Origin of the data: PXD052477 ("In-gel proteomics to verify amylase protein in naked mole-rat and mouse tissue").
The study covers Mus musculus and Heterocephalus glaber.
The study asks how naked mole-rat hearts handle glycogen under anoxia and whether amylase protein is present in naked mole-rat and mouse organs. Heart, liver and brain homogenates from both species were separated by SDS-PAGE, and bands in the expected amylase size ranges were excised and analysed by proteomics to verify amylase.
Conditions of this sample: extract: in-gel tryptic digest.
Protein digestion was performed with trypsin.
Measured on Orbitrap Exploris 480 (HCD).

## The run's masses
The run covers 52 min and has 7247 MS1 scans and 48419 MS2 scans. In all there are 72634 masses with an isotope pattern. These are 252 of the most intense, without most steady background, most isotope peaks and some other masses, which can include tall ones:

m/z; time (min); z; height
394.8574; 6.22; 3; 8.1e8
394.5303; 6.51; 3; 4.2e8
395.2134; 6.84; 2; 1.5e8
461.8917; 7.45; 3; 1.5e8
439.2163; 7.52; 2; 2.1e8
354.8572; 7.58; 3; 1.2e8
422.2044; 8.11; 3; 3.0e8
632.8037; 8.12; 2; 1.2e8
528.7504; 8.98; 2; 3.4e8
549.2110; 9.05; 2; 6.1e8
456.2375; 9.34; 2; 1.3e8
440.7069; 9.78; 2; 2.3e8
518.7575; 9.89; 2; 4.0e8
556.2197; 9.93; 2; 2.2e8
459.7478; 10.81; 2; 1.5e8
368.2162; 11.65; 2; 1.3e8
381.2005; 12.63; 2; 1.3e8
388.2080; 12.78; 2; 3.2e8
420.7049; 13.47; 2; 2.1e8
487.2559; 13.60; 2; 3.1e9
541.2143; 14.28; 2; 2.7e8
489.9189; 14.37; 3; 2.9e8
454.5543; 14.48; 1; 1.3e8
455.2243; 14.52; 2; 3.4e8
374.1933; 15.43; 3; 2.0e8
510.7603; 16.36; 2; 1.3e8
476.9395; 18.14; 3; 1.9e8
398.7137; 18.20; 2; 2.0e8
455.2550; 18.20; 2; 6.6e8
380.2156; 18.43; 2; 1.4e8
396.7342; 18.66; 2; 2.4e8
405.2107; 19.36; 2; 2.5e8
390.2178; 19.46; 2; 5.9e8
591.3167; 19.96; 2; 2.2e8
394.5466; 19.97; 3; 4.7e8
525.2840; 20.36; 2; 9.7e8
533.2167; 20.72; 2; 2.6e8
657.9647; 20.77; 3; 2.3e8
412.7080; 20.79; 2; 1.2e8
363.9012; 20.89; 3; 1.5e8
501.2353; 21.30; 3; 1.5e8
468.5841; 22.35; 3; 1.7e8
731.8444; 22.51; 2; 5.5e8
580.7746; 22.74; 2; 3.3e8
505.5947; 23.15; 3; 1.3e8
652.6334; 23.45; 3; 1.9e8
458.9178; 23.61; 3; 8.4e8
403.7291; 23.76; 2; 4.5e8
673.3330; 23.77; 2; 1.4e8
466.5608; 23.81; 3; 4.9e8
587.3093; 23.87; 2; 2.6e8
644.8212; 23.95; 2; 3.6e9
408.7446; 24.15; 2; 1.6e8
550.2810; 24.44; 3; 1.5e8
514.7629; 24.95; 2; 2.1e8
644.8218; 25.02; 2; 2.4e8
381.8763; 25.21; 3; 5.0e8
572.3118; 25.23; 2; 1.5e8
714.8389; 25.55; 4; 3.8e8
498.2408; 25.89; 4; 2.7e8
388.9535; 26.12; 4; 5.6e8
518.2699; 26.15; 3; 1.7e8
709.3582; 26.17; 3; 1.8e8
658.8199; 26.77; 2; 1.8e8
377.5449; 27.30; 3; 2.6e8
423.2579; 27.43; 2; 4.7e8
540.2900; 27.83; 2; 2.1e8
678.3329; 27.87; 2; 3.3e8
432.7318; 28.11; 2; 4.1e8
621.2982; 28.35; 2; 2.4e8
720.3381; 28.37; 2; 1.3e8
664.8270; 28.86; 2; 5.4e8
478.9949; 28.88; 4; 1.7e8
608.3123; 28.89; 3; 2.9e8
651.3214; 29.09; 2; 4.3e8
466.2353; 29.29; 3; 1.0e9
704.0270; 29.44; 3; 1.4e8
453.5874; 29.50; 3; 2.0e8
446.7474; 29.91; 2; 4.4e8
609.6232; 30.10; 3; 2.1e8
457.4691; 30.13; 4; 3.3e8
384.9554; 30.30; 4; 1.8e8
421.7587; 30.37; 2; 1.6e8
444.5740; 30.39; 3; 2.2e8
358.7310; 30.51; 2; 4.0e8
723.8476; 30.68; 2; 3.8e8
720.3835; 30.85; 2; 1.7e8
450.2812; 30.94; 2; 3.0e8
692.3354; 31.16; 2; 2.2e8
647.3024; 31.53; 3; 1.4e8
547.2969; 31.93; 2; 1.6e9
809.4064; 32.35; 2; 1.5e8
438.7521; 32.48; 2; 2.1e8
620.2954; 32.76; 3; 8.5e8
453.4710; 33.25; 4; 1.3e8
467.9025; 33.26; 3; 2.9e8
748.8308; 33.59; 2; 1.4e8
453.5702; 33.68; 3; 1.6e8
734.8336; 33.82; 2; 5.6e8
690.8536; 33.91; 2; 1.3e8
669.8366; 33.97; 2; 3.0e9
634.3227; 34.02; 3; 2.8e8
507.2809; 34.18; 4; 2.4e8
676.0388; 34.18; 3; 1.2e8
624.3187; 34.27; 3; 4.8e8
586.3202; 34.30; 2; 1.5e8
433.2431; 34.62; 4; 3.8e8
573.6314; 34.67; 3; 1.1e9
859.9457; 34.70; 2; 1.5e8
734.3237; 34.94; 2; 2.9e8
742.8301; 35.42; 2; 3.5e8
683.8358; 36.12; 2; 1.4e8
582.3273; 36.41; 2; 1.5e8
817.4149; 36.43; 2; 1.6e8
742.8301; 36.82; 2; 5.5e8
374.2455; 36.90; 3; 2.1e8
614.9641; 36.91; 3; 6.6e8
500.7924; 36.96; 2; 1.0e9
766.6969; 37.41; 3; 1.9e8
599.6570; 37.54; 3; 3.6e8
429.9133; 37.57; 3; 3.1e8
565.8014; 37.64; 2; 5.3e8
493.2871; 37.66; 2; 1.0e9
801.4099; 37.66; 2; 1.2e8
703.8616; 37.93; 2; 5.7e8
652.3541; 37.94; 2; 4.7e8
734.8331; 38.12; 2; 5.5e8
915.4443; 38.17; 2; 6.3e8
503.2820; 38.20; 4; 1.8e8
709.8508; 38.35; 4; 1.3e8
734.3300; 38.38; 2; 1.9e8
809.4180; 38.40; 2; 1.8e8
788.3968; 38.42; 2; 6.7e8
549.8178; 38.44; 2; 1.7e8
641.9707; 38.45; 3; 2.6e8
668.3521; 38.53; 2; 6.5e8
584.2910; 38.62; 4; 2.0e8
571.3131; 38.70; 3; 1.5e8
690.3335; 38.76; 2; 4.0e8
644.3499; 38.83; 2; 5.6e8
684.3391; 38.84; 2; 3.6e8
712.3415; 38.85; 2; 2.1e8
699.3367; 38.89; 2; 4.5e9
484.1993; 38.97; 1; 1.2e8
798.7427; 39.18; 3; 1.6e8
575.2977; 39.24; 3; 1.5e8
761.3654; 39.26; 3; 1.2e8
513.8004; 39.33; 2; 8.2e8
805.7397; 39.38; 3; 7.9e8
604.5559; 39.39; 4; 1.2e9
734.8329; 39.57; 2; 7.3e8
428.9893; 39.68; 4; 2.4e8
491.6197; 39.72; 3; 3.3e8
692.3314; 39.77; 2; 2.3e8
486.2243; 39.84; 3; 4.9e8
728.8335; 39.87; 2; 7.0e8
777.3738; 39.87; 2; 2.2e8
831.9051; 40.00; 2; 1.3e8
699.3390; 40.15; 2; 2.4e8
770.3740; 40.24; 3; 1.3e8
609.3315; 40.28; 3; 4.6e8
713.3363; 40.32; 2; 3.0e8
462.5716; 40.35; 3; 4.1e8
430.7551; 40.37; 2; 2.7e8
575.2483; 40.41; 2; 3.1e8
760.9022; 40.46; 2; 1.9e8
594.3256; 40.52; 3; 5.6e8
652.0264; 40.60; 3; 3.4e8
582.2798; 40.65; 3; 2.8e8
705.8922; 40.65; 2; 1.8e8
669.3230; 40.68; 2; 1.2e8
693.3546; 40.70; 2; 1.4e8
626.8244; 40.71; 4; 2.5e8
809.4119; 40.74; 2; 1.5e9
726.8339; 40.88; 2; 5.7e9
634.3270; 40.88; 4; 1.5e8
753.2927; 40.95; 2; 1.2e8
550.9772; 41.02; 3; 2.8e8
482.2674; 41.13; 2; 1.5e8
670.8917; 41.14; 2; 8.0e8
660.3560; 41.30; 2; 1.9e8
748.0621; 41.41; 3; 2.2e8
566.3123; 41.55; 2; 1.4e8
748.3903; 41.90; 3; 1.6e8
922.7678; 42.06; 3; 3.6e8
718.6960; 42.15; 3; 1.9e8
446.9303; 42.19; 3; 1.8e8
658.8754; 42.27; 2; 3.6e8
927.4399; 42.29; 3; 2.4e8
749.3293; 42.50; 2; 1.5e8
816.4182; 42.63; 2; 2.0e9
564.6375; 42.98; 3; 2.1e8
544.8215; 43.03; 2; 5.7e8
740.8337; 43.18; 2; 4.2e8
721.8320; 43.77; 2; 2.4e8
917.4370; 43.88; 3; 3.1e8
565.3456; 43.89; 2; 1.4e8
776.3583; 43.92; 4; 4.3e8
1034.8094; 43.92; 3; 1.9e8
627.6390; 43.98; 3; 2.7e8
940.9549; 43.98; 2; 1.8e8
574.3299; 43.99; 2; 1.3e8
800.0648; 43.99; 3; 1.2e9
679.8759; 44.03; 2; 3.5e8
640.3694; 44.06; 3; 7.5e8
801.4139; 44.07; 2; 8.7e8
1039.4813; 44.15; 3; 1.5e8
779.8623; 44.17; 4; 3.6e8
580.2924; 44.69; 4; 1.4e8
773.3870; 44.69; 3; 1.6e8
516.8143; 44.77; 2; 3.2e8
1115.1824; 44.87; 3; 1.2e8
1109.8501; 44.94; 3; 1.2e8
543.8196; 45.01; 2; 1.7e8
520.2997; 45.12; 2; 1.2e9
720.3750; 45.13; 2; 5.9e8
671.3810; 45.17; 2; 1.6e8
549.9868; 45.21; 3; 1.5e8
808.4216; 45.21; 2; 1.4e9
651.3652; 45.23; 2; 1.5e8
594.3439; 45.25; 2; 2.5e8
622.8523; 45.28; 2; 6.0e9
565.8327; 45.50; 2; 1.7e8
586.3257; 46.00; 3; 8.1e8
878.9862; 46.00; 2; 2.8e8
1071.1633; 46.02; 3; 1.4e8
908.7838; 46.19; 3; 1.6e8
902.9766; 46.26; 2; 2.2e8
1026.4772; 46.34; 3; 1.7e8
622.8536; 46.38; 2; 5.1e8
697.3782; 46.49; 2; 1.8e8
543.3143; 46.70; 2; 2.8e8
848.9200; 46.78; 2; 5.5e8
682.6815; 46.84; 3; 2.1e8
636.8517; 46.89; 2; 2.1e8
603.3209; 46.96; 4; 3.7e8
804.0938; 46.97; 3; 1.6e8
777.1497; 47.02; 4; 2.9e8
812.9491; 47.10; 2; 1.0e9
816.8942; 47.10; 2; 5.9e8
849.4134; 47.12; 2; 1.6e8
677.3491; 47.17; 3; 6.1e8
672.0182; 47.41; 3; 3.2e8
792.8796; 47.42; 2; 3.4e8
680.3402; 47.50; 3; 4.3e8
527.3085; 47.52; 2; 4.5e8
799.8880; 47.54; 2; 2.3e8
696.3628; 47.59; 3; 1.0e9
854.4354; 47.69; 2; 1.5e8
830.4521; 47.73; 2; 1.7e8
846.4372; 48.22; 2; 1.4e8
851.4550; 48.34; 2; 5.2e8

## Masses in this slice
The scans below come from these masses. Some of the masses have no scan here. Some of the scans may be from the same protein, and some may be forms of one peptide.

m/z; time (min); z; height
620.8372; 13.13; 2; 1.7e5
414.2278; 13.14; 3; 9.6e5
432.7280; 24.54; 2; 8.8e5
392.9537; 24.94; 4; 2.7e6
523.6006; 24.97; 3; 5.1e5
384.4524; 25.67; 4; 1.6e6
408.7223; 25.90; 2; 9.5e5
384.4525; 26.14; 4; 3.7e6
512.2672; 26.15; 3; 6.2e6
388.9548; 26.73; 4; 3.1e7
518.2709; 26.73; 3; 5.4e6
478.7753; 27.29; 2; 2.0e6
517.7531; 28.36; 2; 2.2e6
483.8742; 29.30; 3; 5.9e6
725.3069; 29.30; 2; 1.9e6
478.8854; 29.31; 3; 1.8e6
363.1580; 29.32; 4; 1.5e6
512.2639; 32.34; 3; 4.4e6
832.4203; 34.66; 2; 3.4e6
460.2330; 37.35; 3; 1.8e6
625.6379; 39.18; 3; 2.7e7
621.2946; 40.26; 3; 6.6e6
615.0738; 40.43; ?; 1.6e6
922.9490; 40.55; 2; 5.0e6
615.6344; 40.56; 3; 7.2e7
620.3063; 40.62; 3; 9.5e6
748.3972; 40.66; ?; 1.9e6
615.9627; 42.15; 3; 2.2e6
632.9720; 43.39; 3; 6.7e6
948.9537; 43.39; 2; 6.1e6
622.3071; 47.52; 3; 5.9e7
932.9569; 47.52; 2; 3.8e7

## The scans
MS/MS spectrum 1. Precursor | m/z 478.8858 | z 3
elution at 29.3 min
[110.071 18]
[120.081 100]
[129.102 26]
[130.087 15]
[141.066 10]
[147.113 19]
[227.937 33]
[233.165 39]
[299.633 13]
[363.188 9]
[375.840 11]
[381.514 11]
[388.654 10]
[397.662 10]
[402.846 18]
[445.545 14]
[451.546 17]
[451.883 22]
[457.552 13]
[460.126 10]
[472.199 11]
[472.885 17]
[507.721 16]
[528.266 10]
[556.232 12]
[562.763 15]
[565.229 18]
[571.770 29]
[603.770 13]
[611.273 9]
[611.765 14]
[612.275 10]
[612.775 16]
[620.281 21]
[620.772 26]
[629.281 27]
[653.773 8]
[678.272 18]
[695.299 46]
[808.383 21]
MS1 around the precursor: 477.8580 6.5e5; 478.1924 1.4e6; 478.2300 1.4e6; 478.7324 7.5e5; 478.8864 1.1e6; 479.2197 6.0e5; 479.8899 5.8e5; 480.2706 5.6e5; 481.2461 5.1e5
Peak annotations: y1 (147.113), y9++ (603.770), y9+++ (402.846), b6++ (397.662), y1-H2O (129.102), y1-NH3 (130.087), y9-CH4SO++ (571.770), b6-H2O++ (388.654), prec-CH4SO+++ (457.552), prec-H2O+++ (472.885), Imm-H (110.071), Imm-F (120.081)
Ranked matches:
1) LDHKFDLM[Oxidation]YAK plus a calcium ion in place of two protons (+37.947 Da), site not determined (40%)

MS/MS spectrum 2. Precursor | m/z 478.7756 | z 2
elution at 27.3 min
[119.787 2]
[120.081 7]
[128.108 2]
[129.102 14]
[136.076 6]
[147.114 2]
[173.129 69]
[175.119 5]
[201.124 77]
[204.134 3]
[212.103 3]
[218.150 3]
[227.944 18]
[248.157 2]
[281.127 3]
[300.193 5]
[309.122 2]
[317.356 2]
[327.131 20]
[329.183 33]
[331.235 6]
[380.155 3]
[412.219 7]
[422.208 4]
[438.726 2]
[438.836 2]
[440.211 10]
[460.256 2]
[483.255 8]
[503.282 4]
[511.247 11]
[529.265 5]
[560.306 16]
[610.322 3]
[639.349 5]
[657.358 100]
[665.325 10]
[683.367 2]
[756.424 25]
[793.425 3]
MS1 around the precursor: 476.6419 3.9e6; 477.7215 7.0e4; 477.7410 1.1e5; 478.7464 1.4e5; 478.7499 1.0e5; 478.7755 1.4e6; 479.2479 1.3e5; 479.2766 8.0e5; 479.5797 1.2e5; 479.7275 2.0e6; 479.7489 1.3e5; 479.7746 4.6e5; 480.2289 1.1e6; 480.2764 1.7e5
Peak annotations: y1 (147.114), y2 (218.150), y3 (331.235), y5 (503.282), y6 (560.306), y7 (657.358), y7++ (329.183), y8 (756.424), b2 (201.124), b3 (300.193), y1-H2O (129.102), y7-H2O (639.349), a2 (173.129), int. PGG (212.103), int. PGGD (327.131), int. PGGDL (440.211)
Ranked matches:
1) TVVPGGDLAK (99%)

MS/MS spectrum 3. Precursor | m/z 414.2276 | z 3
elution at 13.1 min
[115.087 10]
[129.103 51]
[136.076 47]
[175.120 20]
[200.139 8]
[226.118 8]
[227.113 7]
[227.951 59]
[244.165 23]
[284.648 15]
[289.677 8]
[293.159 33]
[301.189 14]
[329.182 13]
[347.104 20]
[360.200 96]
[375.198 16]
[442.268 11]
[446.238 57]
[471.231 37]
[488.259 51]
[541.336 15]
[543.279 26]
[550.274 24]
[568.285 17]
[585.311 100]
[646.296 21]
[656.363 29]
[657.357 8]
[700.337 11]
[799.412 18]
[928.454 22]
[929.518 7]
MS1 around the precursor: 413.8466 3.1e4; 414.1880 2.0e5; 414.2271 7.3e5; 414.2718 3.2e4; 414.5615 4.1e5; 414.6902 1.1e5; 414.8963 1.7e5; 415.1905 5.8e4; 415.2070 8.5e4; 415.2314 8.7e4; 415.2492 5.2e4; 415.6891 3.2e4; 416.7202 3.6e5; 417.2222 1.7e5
Peak annotations: y1 (175.120), y3 (360.200), y4 (488.259), y5 (585.311), y5++ (293.159), y6 (700.337), y7 (799.412), y8 (928.454), b4 (442.268), b5 (541.336), b6 (656.363), y4-NH3 (471.231), y5-NH3 (568.285), y5-NH3++ (284.648), int. AK (200.139), int. PQ (226.118), int. AKE (329.182)
Ranked matches:
1) IAKEVDPQGQR (99%)

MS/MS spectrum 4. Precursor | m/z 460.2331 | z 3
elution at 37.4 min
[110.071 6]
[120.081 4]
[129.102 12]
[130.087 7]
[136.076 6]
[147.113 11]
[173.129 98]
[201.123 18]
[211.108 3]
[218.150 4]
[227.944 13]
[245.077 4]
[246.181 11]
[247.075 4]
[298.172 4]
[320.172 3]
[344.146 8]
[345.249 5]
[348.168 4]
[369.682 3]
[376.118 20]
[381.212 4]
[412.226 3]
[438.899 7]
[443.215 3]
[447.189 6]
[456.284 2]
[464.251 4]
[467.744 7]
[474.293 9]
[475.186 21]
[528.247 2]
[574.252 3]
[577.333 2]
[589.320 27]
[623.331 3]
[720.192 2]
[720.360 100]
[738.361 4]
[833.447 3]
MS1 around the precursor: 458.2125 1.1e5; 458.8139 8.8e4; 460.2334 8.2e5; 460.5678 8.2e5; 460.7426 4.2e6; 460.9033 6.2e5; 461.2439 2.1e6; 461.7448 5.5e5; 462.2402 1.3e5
Peak annotations: y1 (147.113), y2 (218.150), y3 (381.212), y4 (528.247), b2 (211.108), b3 (348.168), b5 (623.331), b6 (738.361), b6++ (369.682), y1-H2O (129.102), y1-NH3 (130.087), y2-NH3 (201.123), y4-CH4SO (464.251), y5-CH4SO (577.333), y7-H2O++ (443.215), a3 (320.172), prec-CH4SO+++ (438.899), Imm-H (110.071), Imm-F (120.081), Imm-Y (136.076)
Ranked matches:
1) LD[Dehydrated]HKFDLM[Oxidation]YAK (85%)

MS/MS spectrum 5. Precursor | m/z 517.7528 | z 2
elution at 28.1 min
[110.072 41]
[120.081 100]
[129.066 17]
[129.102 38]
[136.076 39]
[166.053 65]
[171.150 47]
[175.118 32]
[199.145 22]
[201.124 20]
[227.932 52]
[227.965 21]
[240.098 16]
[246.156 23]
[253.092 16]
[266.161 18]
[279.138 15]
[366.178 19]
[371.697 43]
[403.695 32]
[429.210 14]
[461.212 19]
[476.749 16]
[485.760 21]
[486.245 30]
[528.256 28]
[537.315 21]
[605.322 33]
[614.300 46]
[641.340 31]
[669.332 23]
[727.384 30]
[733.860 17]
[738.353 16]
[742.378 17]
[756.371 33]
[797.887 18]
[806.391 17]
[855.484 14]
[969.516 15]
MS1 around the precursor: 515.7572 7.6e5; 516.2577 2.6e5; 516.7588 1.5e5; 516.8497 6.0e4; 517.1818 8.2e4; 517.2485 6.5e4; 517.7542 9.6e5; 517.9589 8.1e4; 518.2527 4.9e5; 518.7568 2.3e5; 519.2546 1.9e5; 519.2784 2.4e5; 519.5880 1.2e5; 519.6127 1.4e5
Peak annotations: y1 (166.053), y2 (279.138), y5 (669.332), y6 (806.391), y6++ (403.695), y7++ (461.212), b3 (366.178), b5 (641.340), b6 (756.371), y6-CH4SO++ (371.697), y7-CH4SO++ (429.210), b6-H2O (738.353), a2 (201.124), int. DHKF (528.256), Imm-H (110.072), Imm-F (120.081)
Ranked matches:
1) LDHKFDLM[Oxidation] (99%)

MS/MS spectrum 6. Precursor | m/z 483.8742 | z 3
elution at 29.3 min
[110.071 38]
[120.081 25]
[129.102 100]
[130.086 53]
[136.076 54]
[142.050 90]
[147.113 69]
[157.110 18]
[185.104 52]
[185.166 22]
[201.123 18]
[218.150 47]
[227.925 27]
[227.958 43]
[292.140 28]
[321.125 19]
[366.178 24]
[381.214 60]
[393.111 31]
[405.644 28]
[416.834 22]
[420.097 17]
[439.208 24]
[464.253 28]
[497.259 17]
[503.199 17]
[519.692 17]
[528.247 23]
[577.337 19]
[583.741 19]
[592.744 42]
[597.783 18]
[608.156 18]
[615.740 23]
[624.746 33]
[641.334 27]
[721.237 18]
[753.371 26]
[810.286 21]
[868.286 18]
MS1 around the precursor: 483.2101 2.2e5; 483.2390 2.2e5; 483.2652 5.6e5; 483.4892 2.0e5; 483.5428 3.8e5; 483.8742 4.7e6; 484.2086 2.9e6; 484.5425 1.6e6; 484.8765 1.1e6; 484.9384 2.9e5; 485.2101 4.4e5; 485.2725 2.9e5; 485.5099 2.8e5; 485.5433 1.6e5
Relative to scan 4, the neutral mass is about 70.92 Da heavier. The peaks in common include that scan's y1, y2, y3 and y4.
Peak annotations: y1 (147.113), y2 (218.150), y3 (381.214), y4 (528.247), y5 (641.334), y1-H2O (129.102), y1-NH3 (130.086), y2-NH3 (201.123), y4-CH4SO (464.253), y5-CH4SO (577.337), Imm-H (110.071), Imm-F (120.081), Imm-Y (136.076)
Ranked matches:
1) LDHKFDLM[Oxidation]YAK + an iron(III) ion in place of three protons (+52.911 Da) (site open) (90%)

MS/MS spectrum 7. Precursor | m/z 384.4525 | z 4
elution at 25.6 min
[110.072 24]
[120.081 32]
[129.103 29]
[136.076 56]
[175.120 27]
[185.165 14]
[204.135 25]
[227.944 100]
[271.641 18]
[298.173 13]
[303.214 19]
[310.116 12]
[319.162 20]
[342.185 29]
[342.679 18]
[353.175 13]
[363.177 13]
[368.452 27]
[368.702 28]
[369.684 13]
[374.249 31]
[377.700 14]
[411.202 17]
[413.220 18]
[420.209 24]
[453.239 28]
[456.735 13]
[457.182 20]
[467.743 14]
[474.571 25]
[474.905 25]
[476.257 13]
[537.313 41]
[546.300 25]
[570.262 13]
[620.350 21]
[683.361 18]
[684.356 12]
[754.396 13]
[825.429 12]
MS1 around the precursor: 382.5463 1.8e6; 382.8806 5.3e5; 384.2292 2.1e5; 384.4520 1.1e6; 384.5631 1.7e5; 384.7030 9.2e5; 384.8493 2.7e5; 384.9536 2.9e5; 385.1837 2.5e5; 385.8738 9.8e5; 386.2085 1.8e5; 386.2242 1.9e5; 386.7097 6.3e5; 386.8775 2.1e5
Against scan 4, this peptide measures about 156.10 Da heavier. Shared peaks include that scan's b6++. Shifted by that mass: that scan's y1 to 303.214 (y2 here), y2 to 374.249 (y3 here), y3 to 537.313 (y4 here), y4 to 684.356 (y5 here).
Peak annotations: y1 (175.120), y2 (303.214), y3 (374.249), y4 (537.313), y5 (684.356), y5++ (342.679), y7++ (456.735), y11+++ (474.571), b4 (476.257), b6++ (369.684), y5-CH4SO (620.350), prec-CH4SO++++ (368.452), int. D[Dehydrated]HK (363.177), Imm-H (110.072), Imm-F (120.081), Imm-Y (136.076), prec-CH4SO++++ 13C (368.702), y11+++ 13C (474.905)
Ranked matches:
1) LD[Dehydrated]HKFDLM[Oxidation]YAKR (75%)
2) LDHKFD[Dehydrated]LM[Oxidation]YAKR (10%)

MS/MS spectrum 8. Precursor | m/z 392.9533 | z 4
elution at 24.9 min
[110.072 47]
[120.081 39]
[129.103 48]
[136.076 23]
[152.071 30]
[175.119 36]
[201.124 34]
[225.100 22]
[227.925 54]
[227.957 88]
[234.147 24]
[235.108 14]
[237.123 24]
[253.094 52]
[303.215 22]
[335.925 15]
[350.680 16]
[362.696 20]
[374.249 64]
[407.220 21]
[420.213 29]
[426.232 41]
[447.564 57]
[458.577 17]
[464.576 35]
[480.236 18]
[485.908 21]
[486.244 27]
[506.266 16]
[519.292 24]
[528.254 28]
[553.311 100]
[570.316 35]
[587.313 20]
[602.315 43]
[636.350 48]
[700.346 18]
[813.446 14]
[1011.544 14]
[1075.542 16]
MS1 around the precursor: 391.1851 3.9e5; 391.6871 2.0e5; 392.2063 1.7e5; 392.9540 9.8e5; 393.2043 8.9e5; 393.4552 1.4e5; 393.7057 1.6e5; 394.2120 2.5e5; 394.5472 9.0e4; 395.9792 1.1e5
Peak annotations: y1 (175.119), y2 (303.215), y3 (374.249), y5 (700.346), y5++ (350.680), y6++ (407.220), y9++ (602.315), y10+++ (447.564), y10++++ (335.925), y11+++ (485.908), a2 (201.124), int. DHKF (528.254), Imm-H (110.072), Imm-F (120.081), Imm-Y (136.076), y11+++ 13C (486.244)
Ranked matches:
1) LDHKFDLM[Dioxidation]YAKR (90%)

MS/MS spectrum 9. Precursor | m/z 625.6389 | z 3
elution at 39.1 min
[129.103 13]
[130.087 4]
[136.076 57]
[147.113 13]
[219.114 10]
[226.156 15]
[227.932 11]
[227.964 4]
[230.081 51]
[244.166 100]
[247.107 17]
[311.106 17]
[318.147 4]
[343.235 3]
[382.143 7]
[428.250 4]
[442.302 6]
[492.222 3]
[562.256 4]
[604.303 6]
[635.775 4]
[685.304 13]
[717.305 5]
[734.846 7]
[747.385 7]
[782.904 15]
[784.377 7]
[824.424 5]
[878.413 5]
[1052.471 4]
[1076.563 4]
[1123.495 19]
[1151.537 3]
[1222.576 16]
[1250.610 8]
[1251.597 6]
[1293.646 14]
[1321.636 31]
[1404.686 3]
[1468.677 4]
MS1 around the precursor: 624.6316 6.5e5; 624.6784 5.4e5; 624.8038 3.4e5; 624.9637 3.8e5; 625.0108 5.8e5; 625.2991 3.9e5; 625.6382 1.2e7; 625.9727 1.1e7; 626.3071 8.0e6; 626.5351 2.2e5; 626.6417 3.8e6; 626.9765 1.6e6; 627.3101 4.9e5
Peak annotations: y1 (147.113), y2 (244.166), y3 (343.235), y4 (442.302), y12++ (747.385), y13++ (782.904), b2 (311.106), b3 (382.143), b11++ (717.305), y1-H2O (129.103), y1-NH3 (130.087), y2-H2O (226.156), b2-CH4SO (247.107), b3-CH4SO (318.147), b12-CH4SO (1468.677), prec-CH4SO+++ (604.303), int. YRGD (492.222), Imm-Y (136.076)
Ranked matches:
1) YM[Oxidation]AC[Propionamide]C[Carbamidomethyl]LLYRGDVVPK (35%)

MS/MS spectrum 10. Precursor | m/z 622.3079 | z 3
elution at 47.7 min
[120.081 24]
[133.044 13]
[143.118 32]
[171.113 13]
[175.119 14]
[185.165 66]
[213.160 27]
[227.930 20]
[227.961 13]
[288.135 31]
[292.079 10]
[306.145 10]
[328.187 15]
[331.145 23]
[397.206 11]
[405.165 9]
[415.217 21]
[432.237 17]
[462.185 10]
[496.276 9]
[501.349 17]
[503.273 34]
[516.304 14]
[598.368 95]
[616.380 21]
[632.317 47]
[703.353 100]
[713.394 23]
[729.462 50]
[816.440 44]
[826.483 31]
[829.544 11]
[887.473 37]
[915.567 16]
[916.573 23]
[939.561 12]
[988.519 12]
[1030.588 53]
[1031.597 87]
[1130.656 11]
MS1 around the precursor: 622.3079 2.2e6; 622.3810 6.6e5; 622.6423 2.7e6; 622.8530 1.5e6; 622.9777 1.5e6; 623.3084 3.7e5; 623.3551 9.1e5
Peak annotations: y1 (175.119), y3 (432.237), y4 (503.273), y5 (632.317), y6 (703.353), y7 (816.440), y8 (887.473), y9 (988.519), b2 (171.113), b3 (331.145), b4 (462.185), a2 (143.118), int. C[Carbamidomethyl]ML (405.165), Imm-C(cam) (133.044)
Ranked matches:
1) AVC[Carbamidomethyl]MLSNTTAIAEAWAR (99%)

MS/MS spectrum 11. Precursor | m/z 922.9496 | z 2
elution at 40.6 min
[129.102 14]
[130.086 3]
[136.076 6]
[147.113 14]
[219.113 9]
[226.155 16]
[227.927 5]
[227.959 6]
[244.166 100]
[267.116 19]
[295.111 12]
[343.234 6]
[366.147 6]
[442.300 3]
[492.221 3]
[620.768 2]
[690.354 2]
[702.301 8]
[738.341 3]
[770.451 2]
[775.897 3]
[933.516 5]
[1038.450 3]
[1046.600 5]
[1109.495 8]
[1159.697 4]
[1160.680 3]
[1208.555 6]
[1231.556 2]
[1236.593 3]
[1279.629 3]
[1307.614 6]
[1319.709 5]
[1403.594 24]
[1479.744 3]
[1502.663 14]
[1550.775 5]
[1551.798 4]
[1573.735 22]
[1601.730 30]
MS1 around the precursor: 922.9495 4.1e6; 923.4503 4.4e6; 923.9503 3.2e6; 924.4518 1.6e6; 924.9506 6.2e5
Peak annotations: y1 (147.113), y2 (244.166), y3 (343.234), y4 (442.300), y7 (770.451), y8 (933.516), y9 (1046.600), y11 (1319.709), y12 (1479.744), y13 (1550.775), y13++ (775.897), b2 (295.111), b3 (366.147), b11 (1403.594), b11++ (702.301), b12 (1502.663), b13 (1601.730), y1-H2O (129.102), y1-NH3 (130.086), y2-H2O (226.155), a2 (267.116), a13 (1573.735), int. YRGD (492.221), Imm-Y (136.076)
Ranked matches:
1) YMAC[Carbamidomethyl]C[Carbamidomethyl]LLYRGDVVPK (99%)

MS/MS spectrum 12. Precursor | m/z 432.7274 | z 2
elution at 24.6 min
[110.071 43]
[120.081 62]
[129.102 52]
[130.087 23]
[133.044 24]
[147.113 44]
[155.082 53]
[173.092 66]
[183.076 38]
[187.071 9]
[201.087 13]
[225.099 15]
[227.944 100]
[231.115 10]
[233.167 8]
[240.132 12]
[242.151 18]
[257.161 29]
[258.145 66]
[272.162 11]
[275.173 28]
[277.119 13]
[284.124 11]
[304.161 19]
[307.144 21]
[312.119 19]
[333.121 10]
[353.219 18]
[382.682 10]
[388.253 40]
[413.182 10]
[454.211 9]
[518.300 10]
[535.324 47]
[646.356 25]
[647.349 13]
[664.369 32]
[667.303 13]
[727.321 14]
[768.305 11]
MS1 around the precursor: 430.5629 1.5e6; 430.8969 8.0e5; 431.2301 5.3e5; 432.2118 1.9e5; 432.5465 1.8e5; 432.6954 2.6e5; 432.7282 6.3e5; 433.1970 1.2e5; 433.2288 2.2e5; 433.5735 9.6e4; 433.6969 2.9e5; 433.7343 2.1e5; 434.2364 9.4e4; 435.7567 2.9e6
Peak annotations: y1 (147.113), y2 (275.173), y3 (388.253), y4 (535.324), y5 (664.369), b2 (201.087), y1-H2O (129.102), y1-NH3 (130.087), y2-H2O (257.161), y2-NH3 (258.145), y4-NH3 (518.300), y5-H2O (646.356), y5-NH3 (647.349), b2-H2O (183.076), b3-H2O (312.119), a2 (173.092), int. LQ (242.151), int. EF (277.119), Imm-F (120.081)
Ranked matches:
1) EAEFLQK (90%)

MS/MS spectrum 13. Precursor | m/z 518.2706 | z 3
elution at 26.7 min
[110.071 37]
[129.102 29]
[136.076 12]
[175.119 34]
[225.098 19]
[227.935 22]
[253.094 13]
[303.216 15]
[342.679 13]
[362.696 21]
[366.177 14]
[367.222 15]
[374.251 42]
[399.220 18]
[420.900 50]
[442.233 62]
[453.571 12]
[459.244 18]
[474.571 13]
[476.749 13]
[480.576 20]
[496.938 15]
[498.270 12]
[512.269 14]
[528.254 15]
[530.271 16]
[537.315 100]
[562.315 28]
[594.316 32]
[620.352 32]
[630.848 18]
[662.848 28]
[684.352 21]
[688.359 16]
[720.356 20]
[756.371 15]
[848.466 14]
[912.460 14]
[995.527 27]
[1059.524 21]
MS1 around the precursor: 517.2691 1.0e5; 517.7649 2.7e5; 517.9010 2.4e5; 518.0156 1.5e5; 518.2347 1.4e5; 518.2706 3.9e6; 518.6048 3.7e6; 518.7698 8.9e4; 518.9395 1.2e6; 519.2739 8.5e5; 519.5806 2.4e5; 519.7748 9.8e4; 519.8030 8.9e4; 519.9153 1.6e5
Against scan 5, this peptide measures about 518.30 Da heavier. Recurring here: scan 5's b3 and b6. Moved by the same mass, divided by the ion's charge: that scan's y1 to 684.352 (y5 here), y6++ to 662.848 (y10++ here), y7++ to 720.356 (y11++ here).
Peak annotations: y1 (175.119), y2 (303.216), y3 (374.251), y4 (537.315), y5 (684.352), y5++ (342.679), y6++ (399.220), y7 (912.460), y8 (1059.524), y8++ (530.271), y9++ (594.316), y10++ (662.848), y10+++ (442.233), y11++ (720.356), y11+++ (480.576), b3 (366.177), b6 (756.371), y5-CH4SO (620.352), y6-CH4SO++ (367.222), y7-CH4SO (848.466), y8-CH4SO (995.527), y8-CH4SO++ (498.270), y9-CH4SO++ (562.315), y10-CH4SO++ (630.848), y11-CH4SO++ (688.359), prec-CH4SO+++ (496.938), prec-H2O+++ (512.269), int. DH-CO (225.098), int. DH (253.094), int. DHKF (528.254), Imm-H (110.071), Imm-Y (136.076)
Ranked matches:
1) LDHKFDLM[Oxidation]YAKR (99%)

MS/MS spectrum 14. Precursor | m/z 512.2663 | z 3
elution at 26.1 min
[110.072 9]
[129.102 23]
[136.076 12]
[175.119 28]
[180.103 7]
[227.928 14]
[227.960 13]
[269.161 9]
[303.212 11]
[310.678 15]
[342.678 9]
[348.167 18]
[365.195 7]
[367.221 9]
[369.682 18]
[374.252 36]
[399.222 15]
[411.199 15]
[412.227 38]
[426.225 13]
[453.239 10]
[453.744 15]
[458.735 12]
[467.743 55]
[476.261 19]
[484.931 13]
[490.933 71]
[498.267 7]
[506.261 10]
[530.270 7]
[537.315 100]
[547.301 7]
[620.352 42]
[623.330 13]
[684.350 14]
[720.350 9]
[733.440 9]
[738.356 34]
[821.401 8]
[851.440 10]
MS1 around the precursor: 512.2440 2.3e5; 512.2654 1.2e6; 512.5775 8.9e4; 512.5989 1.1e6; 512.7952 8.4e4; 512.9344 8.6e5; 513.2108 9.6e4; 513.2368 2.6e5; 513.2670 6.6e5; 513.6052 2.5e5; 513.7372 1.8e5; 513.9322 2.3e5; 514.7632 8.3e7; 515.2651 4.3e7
Compared with scan 13, this peptide measures about 18.01 Da lighter. Recurring here: that scan's y1, y2, y3, y4, y5, y5++, y6++ and y8++. Shifted by that mass: scan 13's b3 to 348.167, b6 to 738.356.
Peak annotations: y1 (175.119), y2 (303.212), y3 (374.252), y4 (537.315), y4++ (269.161), y5 (684.350), y5++ (342.678), y6++ (399.222), y8++ (530.270), b3 (348.167), b4 (476.261), b5 (623.330), b6 (738.356), b6++ (369.682), b7 (851.440), b7++ (426.225), y5-CH4SO (620.352), y5-CH4SO++ (310.678), y6-CH4SO (733.440), y6-CH4SO++ (367.221), y8-CH4SO++ (498.267), b6-H2O (720.350), prec-CH4SO+++ (490.933), prec-H2O+++ (506.261), Imm-H (110.072), Imm-Y (136.076)
Ranked matches:
1) LD[Dehydrated]HKFDLM[Oxidation]YAKR (85%)

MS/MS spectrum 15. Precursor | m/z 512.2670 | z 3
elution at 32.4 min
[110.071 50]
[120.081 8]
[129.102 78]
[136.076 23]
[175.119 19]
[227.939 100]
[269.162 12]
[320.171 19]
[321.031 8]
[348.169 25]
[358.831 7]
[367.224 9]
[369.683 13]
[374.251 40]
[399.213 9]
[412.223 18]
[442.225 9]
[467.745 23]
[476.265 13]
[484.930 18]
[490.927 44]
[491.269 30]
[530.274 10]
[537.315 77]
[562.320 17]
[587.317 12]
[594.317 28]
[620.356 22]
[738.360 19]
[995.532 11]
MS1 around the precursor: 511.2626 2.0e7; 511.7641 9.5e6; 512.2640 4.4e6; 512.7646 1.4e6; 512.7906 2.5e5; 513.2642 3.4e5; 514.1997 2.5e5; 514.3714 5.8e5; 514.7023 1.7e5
Same precursor as scan 14, but 6 min later. The peaks in common include scan 14's b4, b6, b6++, y1, y3, y4, y4++ and y8++.
Peak annotations: y1 (175.119), y3 (374.251), y4 (537.315), y4++ (269.162), y8++ (530.274), y9++ (594.317), b3 (348.169), b4 (476.265), b6 (738.360), b6++ (369.683), y5-CH4SO (620.356), y8-CH4SO (995.532), y9-CH4SO++ (562.320), a3 (320.171), Imm-H (110.071), Imm-F (120.081), Imm-Y (136.076)
Ranked matches:
1) LD[Dehydrated]HKFDLM[Oxidation]YAKR (85%)

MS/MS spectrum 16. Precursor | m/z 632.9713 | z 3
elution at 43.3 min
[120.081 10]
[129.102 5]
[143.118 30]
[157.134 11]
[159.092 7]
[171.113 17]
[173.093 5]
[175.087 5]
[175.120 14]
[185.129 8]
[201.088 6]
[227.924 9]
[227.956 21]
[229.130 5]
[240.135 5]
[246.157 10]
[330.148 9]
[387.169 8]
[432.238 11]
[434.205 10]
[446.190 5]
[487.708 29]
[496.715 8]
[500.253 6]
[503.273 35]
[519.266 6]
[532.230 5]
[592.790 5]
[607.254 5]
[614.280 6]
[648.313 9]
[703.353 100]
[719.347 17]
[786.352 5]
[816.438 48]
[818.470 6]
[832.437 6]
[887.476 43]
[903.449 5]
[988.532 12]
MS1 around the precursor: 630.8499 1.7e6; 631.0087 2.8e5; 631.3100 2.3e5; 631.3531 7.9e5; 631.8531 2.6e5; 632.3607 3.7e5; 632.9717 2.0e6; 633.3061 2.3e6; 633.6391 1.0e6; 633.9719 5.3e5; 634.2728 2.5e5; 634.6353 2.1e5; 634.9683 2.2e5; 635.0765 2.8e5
Relative to scan 10, this peptide measures about 31.99 Da heavier. Shared peaks include scan 10's b2, y1, y3, y4, y6, y7, y8 and y9.
Peak annotations: y1 (175.120), y2 (246.157), y3 (432.238), y4 (503.273), y6 (703.353), y7 (816.438), y8 (887.476), y9 (988.532), b2 (171.113), b5 (607.254), y2-NH3 (229.130), a2 (143.118), int. AI-CO (157.134), int. TA (173.093), int. AI (185.129), int. AE (201.088), int. EAW (387.169), Imm-W (159.092)
Ranked matches:
1) AVC[Carbamidomethyl]M[Dioxidation]LSNTTAIAEAWAR (85%)

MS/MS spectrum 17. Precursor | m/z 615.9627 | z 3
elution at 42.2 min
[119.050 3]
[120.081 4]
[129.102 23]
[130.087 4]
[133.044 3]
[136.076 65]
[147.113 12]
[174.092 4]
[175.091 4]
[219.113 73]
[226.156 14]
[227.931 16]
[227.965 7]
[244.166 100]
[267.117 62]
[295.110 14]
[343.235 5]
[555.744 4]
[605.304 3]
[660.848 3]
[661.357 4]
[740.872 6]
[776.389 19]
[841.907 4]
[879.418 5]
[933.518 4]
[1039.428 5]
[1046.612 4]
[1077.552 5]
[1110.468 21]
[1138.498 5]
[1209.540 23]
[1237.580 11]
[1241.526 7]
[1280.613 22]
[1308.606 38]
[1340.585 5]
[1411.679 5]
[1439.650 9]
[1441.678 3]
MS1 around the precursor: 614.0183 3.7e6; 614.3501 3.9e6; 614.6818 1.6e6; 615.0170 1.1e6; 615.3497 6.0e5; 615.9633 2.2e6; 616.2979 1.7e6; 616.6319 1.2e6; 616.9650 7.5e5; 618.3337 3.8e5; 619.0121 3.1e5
Peak annotations: -
Ranked matches: no confident match

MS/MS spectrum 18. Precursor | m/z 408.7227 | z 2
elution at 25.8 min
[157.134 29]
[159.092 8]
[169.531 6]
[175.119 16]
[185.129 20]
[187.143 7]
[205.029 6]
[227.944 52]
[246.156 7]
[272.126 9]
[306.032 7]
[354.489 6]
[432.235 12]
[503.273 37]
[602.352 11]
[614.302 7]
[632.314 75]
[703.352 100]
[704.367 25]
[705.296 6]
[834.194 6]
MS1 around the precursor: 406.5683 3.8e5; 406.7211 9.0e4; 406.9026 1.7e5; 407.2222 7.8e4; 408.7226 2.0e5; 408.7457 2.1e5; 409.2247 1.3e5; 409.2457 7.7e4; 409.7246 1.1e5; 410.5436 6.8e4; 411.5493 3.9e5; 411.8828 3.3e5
Against scan 10, the neutral mass is about 1048.47 Da lighter. The peaks in common include that scan's y1, y3, y4, y5 and y6.
Peak annotations: y1 (175.119), y2 (246.156), y3 (432.235), y4 (503.273), y5 (632.314), y6 (703.352), b2 (185.129), y5-H2O (614.302), a2 (157.134), int. AEA (272.126), Imm-W (159.092)
Ranked matches:
1) IAEAWAR (99%)

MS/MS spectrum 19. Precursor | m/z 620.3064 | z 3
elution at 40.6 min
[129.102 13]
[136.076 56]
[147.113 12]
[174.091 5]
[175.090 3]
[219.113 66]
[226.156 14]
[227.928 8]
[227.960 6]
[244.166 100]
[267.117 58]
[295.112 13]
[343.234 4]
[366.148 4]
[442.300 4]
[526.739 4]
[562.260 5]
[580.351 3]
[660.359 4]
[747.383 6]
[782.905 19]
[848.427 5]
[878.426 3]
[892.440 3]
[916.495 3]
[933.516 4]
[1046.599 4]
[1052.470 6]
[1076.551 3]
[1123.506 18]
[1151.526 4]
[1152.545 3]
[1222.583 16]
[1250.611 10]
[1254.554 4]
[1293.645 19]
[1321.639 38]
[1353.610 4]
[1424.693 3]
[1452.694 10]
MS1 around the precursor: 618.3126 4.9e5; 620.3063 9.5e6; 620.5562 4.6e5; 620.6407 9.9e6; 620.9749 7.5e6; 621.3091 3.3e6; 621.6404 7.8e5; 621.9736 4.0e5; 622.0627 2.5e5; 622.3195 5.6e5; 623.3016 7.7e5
Relative to scan 11, this peptide measures about 14.01 Da heavier. The peaks in common include scan 11's b2, b3, y1, y2, y3, y4, y8 and y9. Shifted by that mass, divided by the ion's charge: scan 11's y13++ to 782.905.
Peak annotations: y1 (147.113), y2 (244.166), y3 (343.234), y4 (442.300), y8 (933.516), y9 (1046.599), y10++ (580.351), y11++ (660.359), y12++ (747.383), y13++ (782.905), y14++ (848.427), b2 (295.112), b3 (366.148), y1-H2O (129.102), y2-H2O (226.156), y8-NH3 (916.495), a2 (267.117), Imm-Y (136.076)
Ranked matches:
1) YMAC[Propionamide]C[Carbamidomethyl]LLYRGDVVPK (90%)

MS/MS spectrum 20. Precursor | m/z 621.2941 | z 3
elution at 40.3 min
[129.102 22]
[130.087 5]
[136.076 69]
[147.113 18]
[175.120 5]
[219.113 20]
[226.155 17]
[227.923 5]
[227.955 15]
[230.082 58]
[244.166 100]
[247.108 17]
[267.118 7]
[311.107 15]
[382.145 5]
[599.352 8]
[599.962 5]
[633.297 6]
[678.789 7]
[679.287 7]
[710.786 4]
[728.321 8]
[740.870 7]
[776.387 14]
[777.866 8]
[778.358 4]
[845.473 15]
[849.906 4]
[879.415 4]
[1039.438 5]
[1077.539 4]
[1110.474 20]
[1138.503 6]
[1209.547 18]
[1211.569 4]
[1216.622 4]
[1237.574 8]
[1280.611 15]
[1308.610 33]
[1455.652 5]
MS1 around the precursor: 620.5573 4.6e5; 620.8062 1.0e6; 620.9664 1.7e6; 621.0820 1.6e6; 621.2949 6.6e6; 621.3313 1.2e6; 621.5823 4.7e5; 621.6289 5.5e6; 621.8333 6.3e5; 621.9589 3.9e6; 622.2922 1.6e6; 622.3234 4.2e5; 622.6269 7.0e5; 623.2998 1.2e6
Peak annotations: -
Ranked matches: not identified

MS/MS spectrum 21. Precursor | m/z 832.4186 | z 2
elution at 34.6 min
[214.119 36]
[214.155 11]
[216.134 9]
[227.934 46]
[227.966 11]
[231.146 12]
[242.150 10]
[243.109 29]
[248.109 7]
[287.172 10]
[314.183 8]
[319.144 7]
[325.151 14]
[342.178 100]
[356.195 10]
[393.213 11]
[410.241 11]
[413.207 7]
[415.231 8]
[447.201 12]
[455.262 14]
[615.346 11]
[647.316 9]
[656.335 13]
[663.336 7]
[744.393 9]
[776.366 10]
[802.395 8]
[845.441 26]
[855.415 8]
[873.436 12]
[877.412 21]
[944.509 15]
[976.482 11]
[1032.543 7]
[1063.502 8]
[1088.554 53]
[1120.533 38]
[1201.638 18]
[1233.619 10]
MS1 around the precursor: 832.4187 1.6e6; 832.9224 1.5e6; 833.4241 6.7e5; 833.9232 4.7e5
Peak annotations: -
Ranked matches: unidentified

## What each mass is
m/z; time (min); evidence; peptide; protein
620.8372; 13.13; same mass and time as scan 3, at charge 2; IAKEVDPQGQR; Dnm1
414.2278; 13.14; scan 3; IAKEVDPQGQR; Dnm1
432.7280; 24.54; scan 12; EAEFLQK; Pip5k1c (or a close relative)
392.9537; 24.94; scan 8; LDHKFDLM[Dioxidation]YAKR; Tuba1a (or a close relative)
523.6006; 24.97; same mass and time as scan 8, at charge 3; LDHKFDLM[Dioxidation]YAKR; Tuba1a (or a close relative)
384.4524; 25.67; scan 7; LD[Dehydrated]HKFDLM[Oxidation]YAKR (site uncertain); Tuba1a (or a close relative)
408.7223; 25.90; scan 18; IAEAWAR; Tuba1a (or a close relative)
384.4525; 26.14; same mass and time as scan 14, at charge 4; LD[Dehydrated]HKFDLM[Oxidation]YAKR; Tuba1a (or a close relative)
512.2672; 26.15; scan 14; LD[Dehydrated]HKFDLM[Oxidation]YAKR; Tuba1a (or a close relative)
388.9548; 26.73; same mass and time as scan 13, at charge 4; LDHKFDLM[Oxidation]YAKR; Tuba1a (or a close relative)
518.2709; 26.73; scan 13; LDHKFDLM[Oxidation]YAKR; Tuba1a (or a close relative)
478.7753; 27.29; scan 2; TVVPGGDLAK; Tuba1a (or a close relative)
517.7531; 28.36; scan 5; LDHKFDLM[Oxidation]; Tuba1a (or a close relative)
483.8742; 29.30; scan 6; LDHKFDLM[Oxidation]YAK with an iron(III) ion in place of three protons (+52.911 Da) (unlocalised); Tuba1a (or a close relative)
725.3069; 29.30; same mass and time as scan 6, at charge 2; LDHKFDLM[Oxidation]YAK plus an iron(III) ion in place of three protons (+52.911 Da), site not determined; Tuba1a (or a close relative)
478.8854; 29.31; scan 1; LDHKFDLM[Oxidation]YAK plus a calcium ion in place of two protons (+37.947 Da), site not determined (only a guess); Tuba1a (or a close relative), if the peptide is right
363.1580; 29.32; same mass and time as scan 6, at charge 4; LDHKFDLM[Oxidation]YAK plus an iron(III) ion in place of three protons (+52.911 Da), site not determined; Tuba1a (or a close relative)
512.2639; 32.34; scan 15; LD[Dehydrated]HKFDLM[Oxidation]YAKR; Tuba1a (or a close relative)
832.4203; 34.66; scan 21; not assigned; -
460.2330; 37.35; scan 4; LD[Dehydrated]HKFDLM[Oxidation]YAK; Tuba1a (or a close relative)
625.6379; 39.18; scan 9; YM[Oxidation]AC[Propionamide]C[Carbamidomethyl]LLYRGDVVPK (only a guess); Tuba1a (or a close relative), if the peptide is right
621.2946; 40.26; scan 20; not assigned; -
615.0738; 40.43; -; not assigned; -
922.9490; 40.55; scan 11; YMAC[Carbamidomethyl]C[Carbamidomethyl]LLYRGDVVPK; Tuba1a (or a close relative)
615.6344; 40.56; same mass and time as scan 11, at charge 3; YMAC[Carbamidomethyl]C[Carbamidomethyl]LLYRGDVVPK; Tuba1a (or a close relative)
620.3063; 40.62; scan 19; YMAC[Propionamide]C[Carbamidomethyl]LLYRGDVVPK; Tuba1a (or a close relative)
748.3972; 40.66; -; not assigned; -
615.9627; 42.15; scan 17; not assigned; -
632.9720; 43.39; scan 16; AVC[Carbamidomethyl]M[Dioxidation]LSNTTAIAEAWAR; Tuba1a (or a close relative)
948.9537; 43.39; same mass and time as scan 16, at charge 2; AVC[Carbamidomethyl]M[Dioxidation]LSNTTAIAEAWAR; Tuba1a (or a close relative)
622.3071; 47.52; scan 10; AVC[Carbamidomethyl]MLSNTTAIAEAWAR; Tuba1a (or a close relative)
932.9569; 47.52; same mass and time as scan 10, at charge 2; AVC[Carbamidomethyl]MLSNTTAIAEAWAR; Tuba1a (or a close relative)

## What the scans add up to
- Scans 2, 4, 5, 6, 7, 8, 10, 11, 13, 14, 15, 16, 18 and 19: 7 peptides of Tubulin alpha-1A chain (Tuba1a, P68369, Mus musculus). These scans cover residues 312-326, 361-370 and 374-402 of its 451 residues. Each could also come from a close relative. Scans 1 and 9 may belong here too.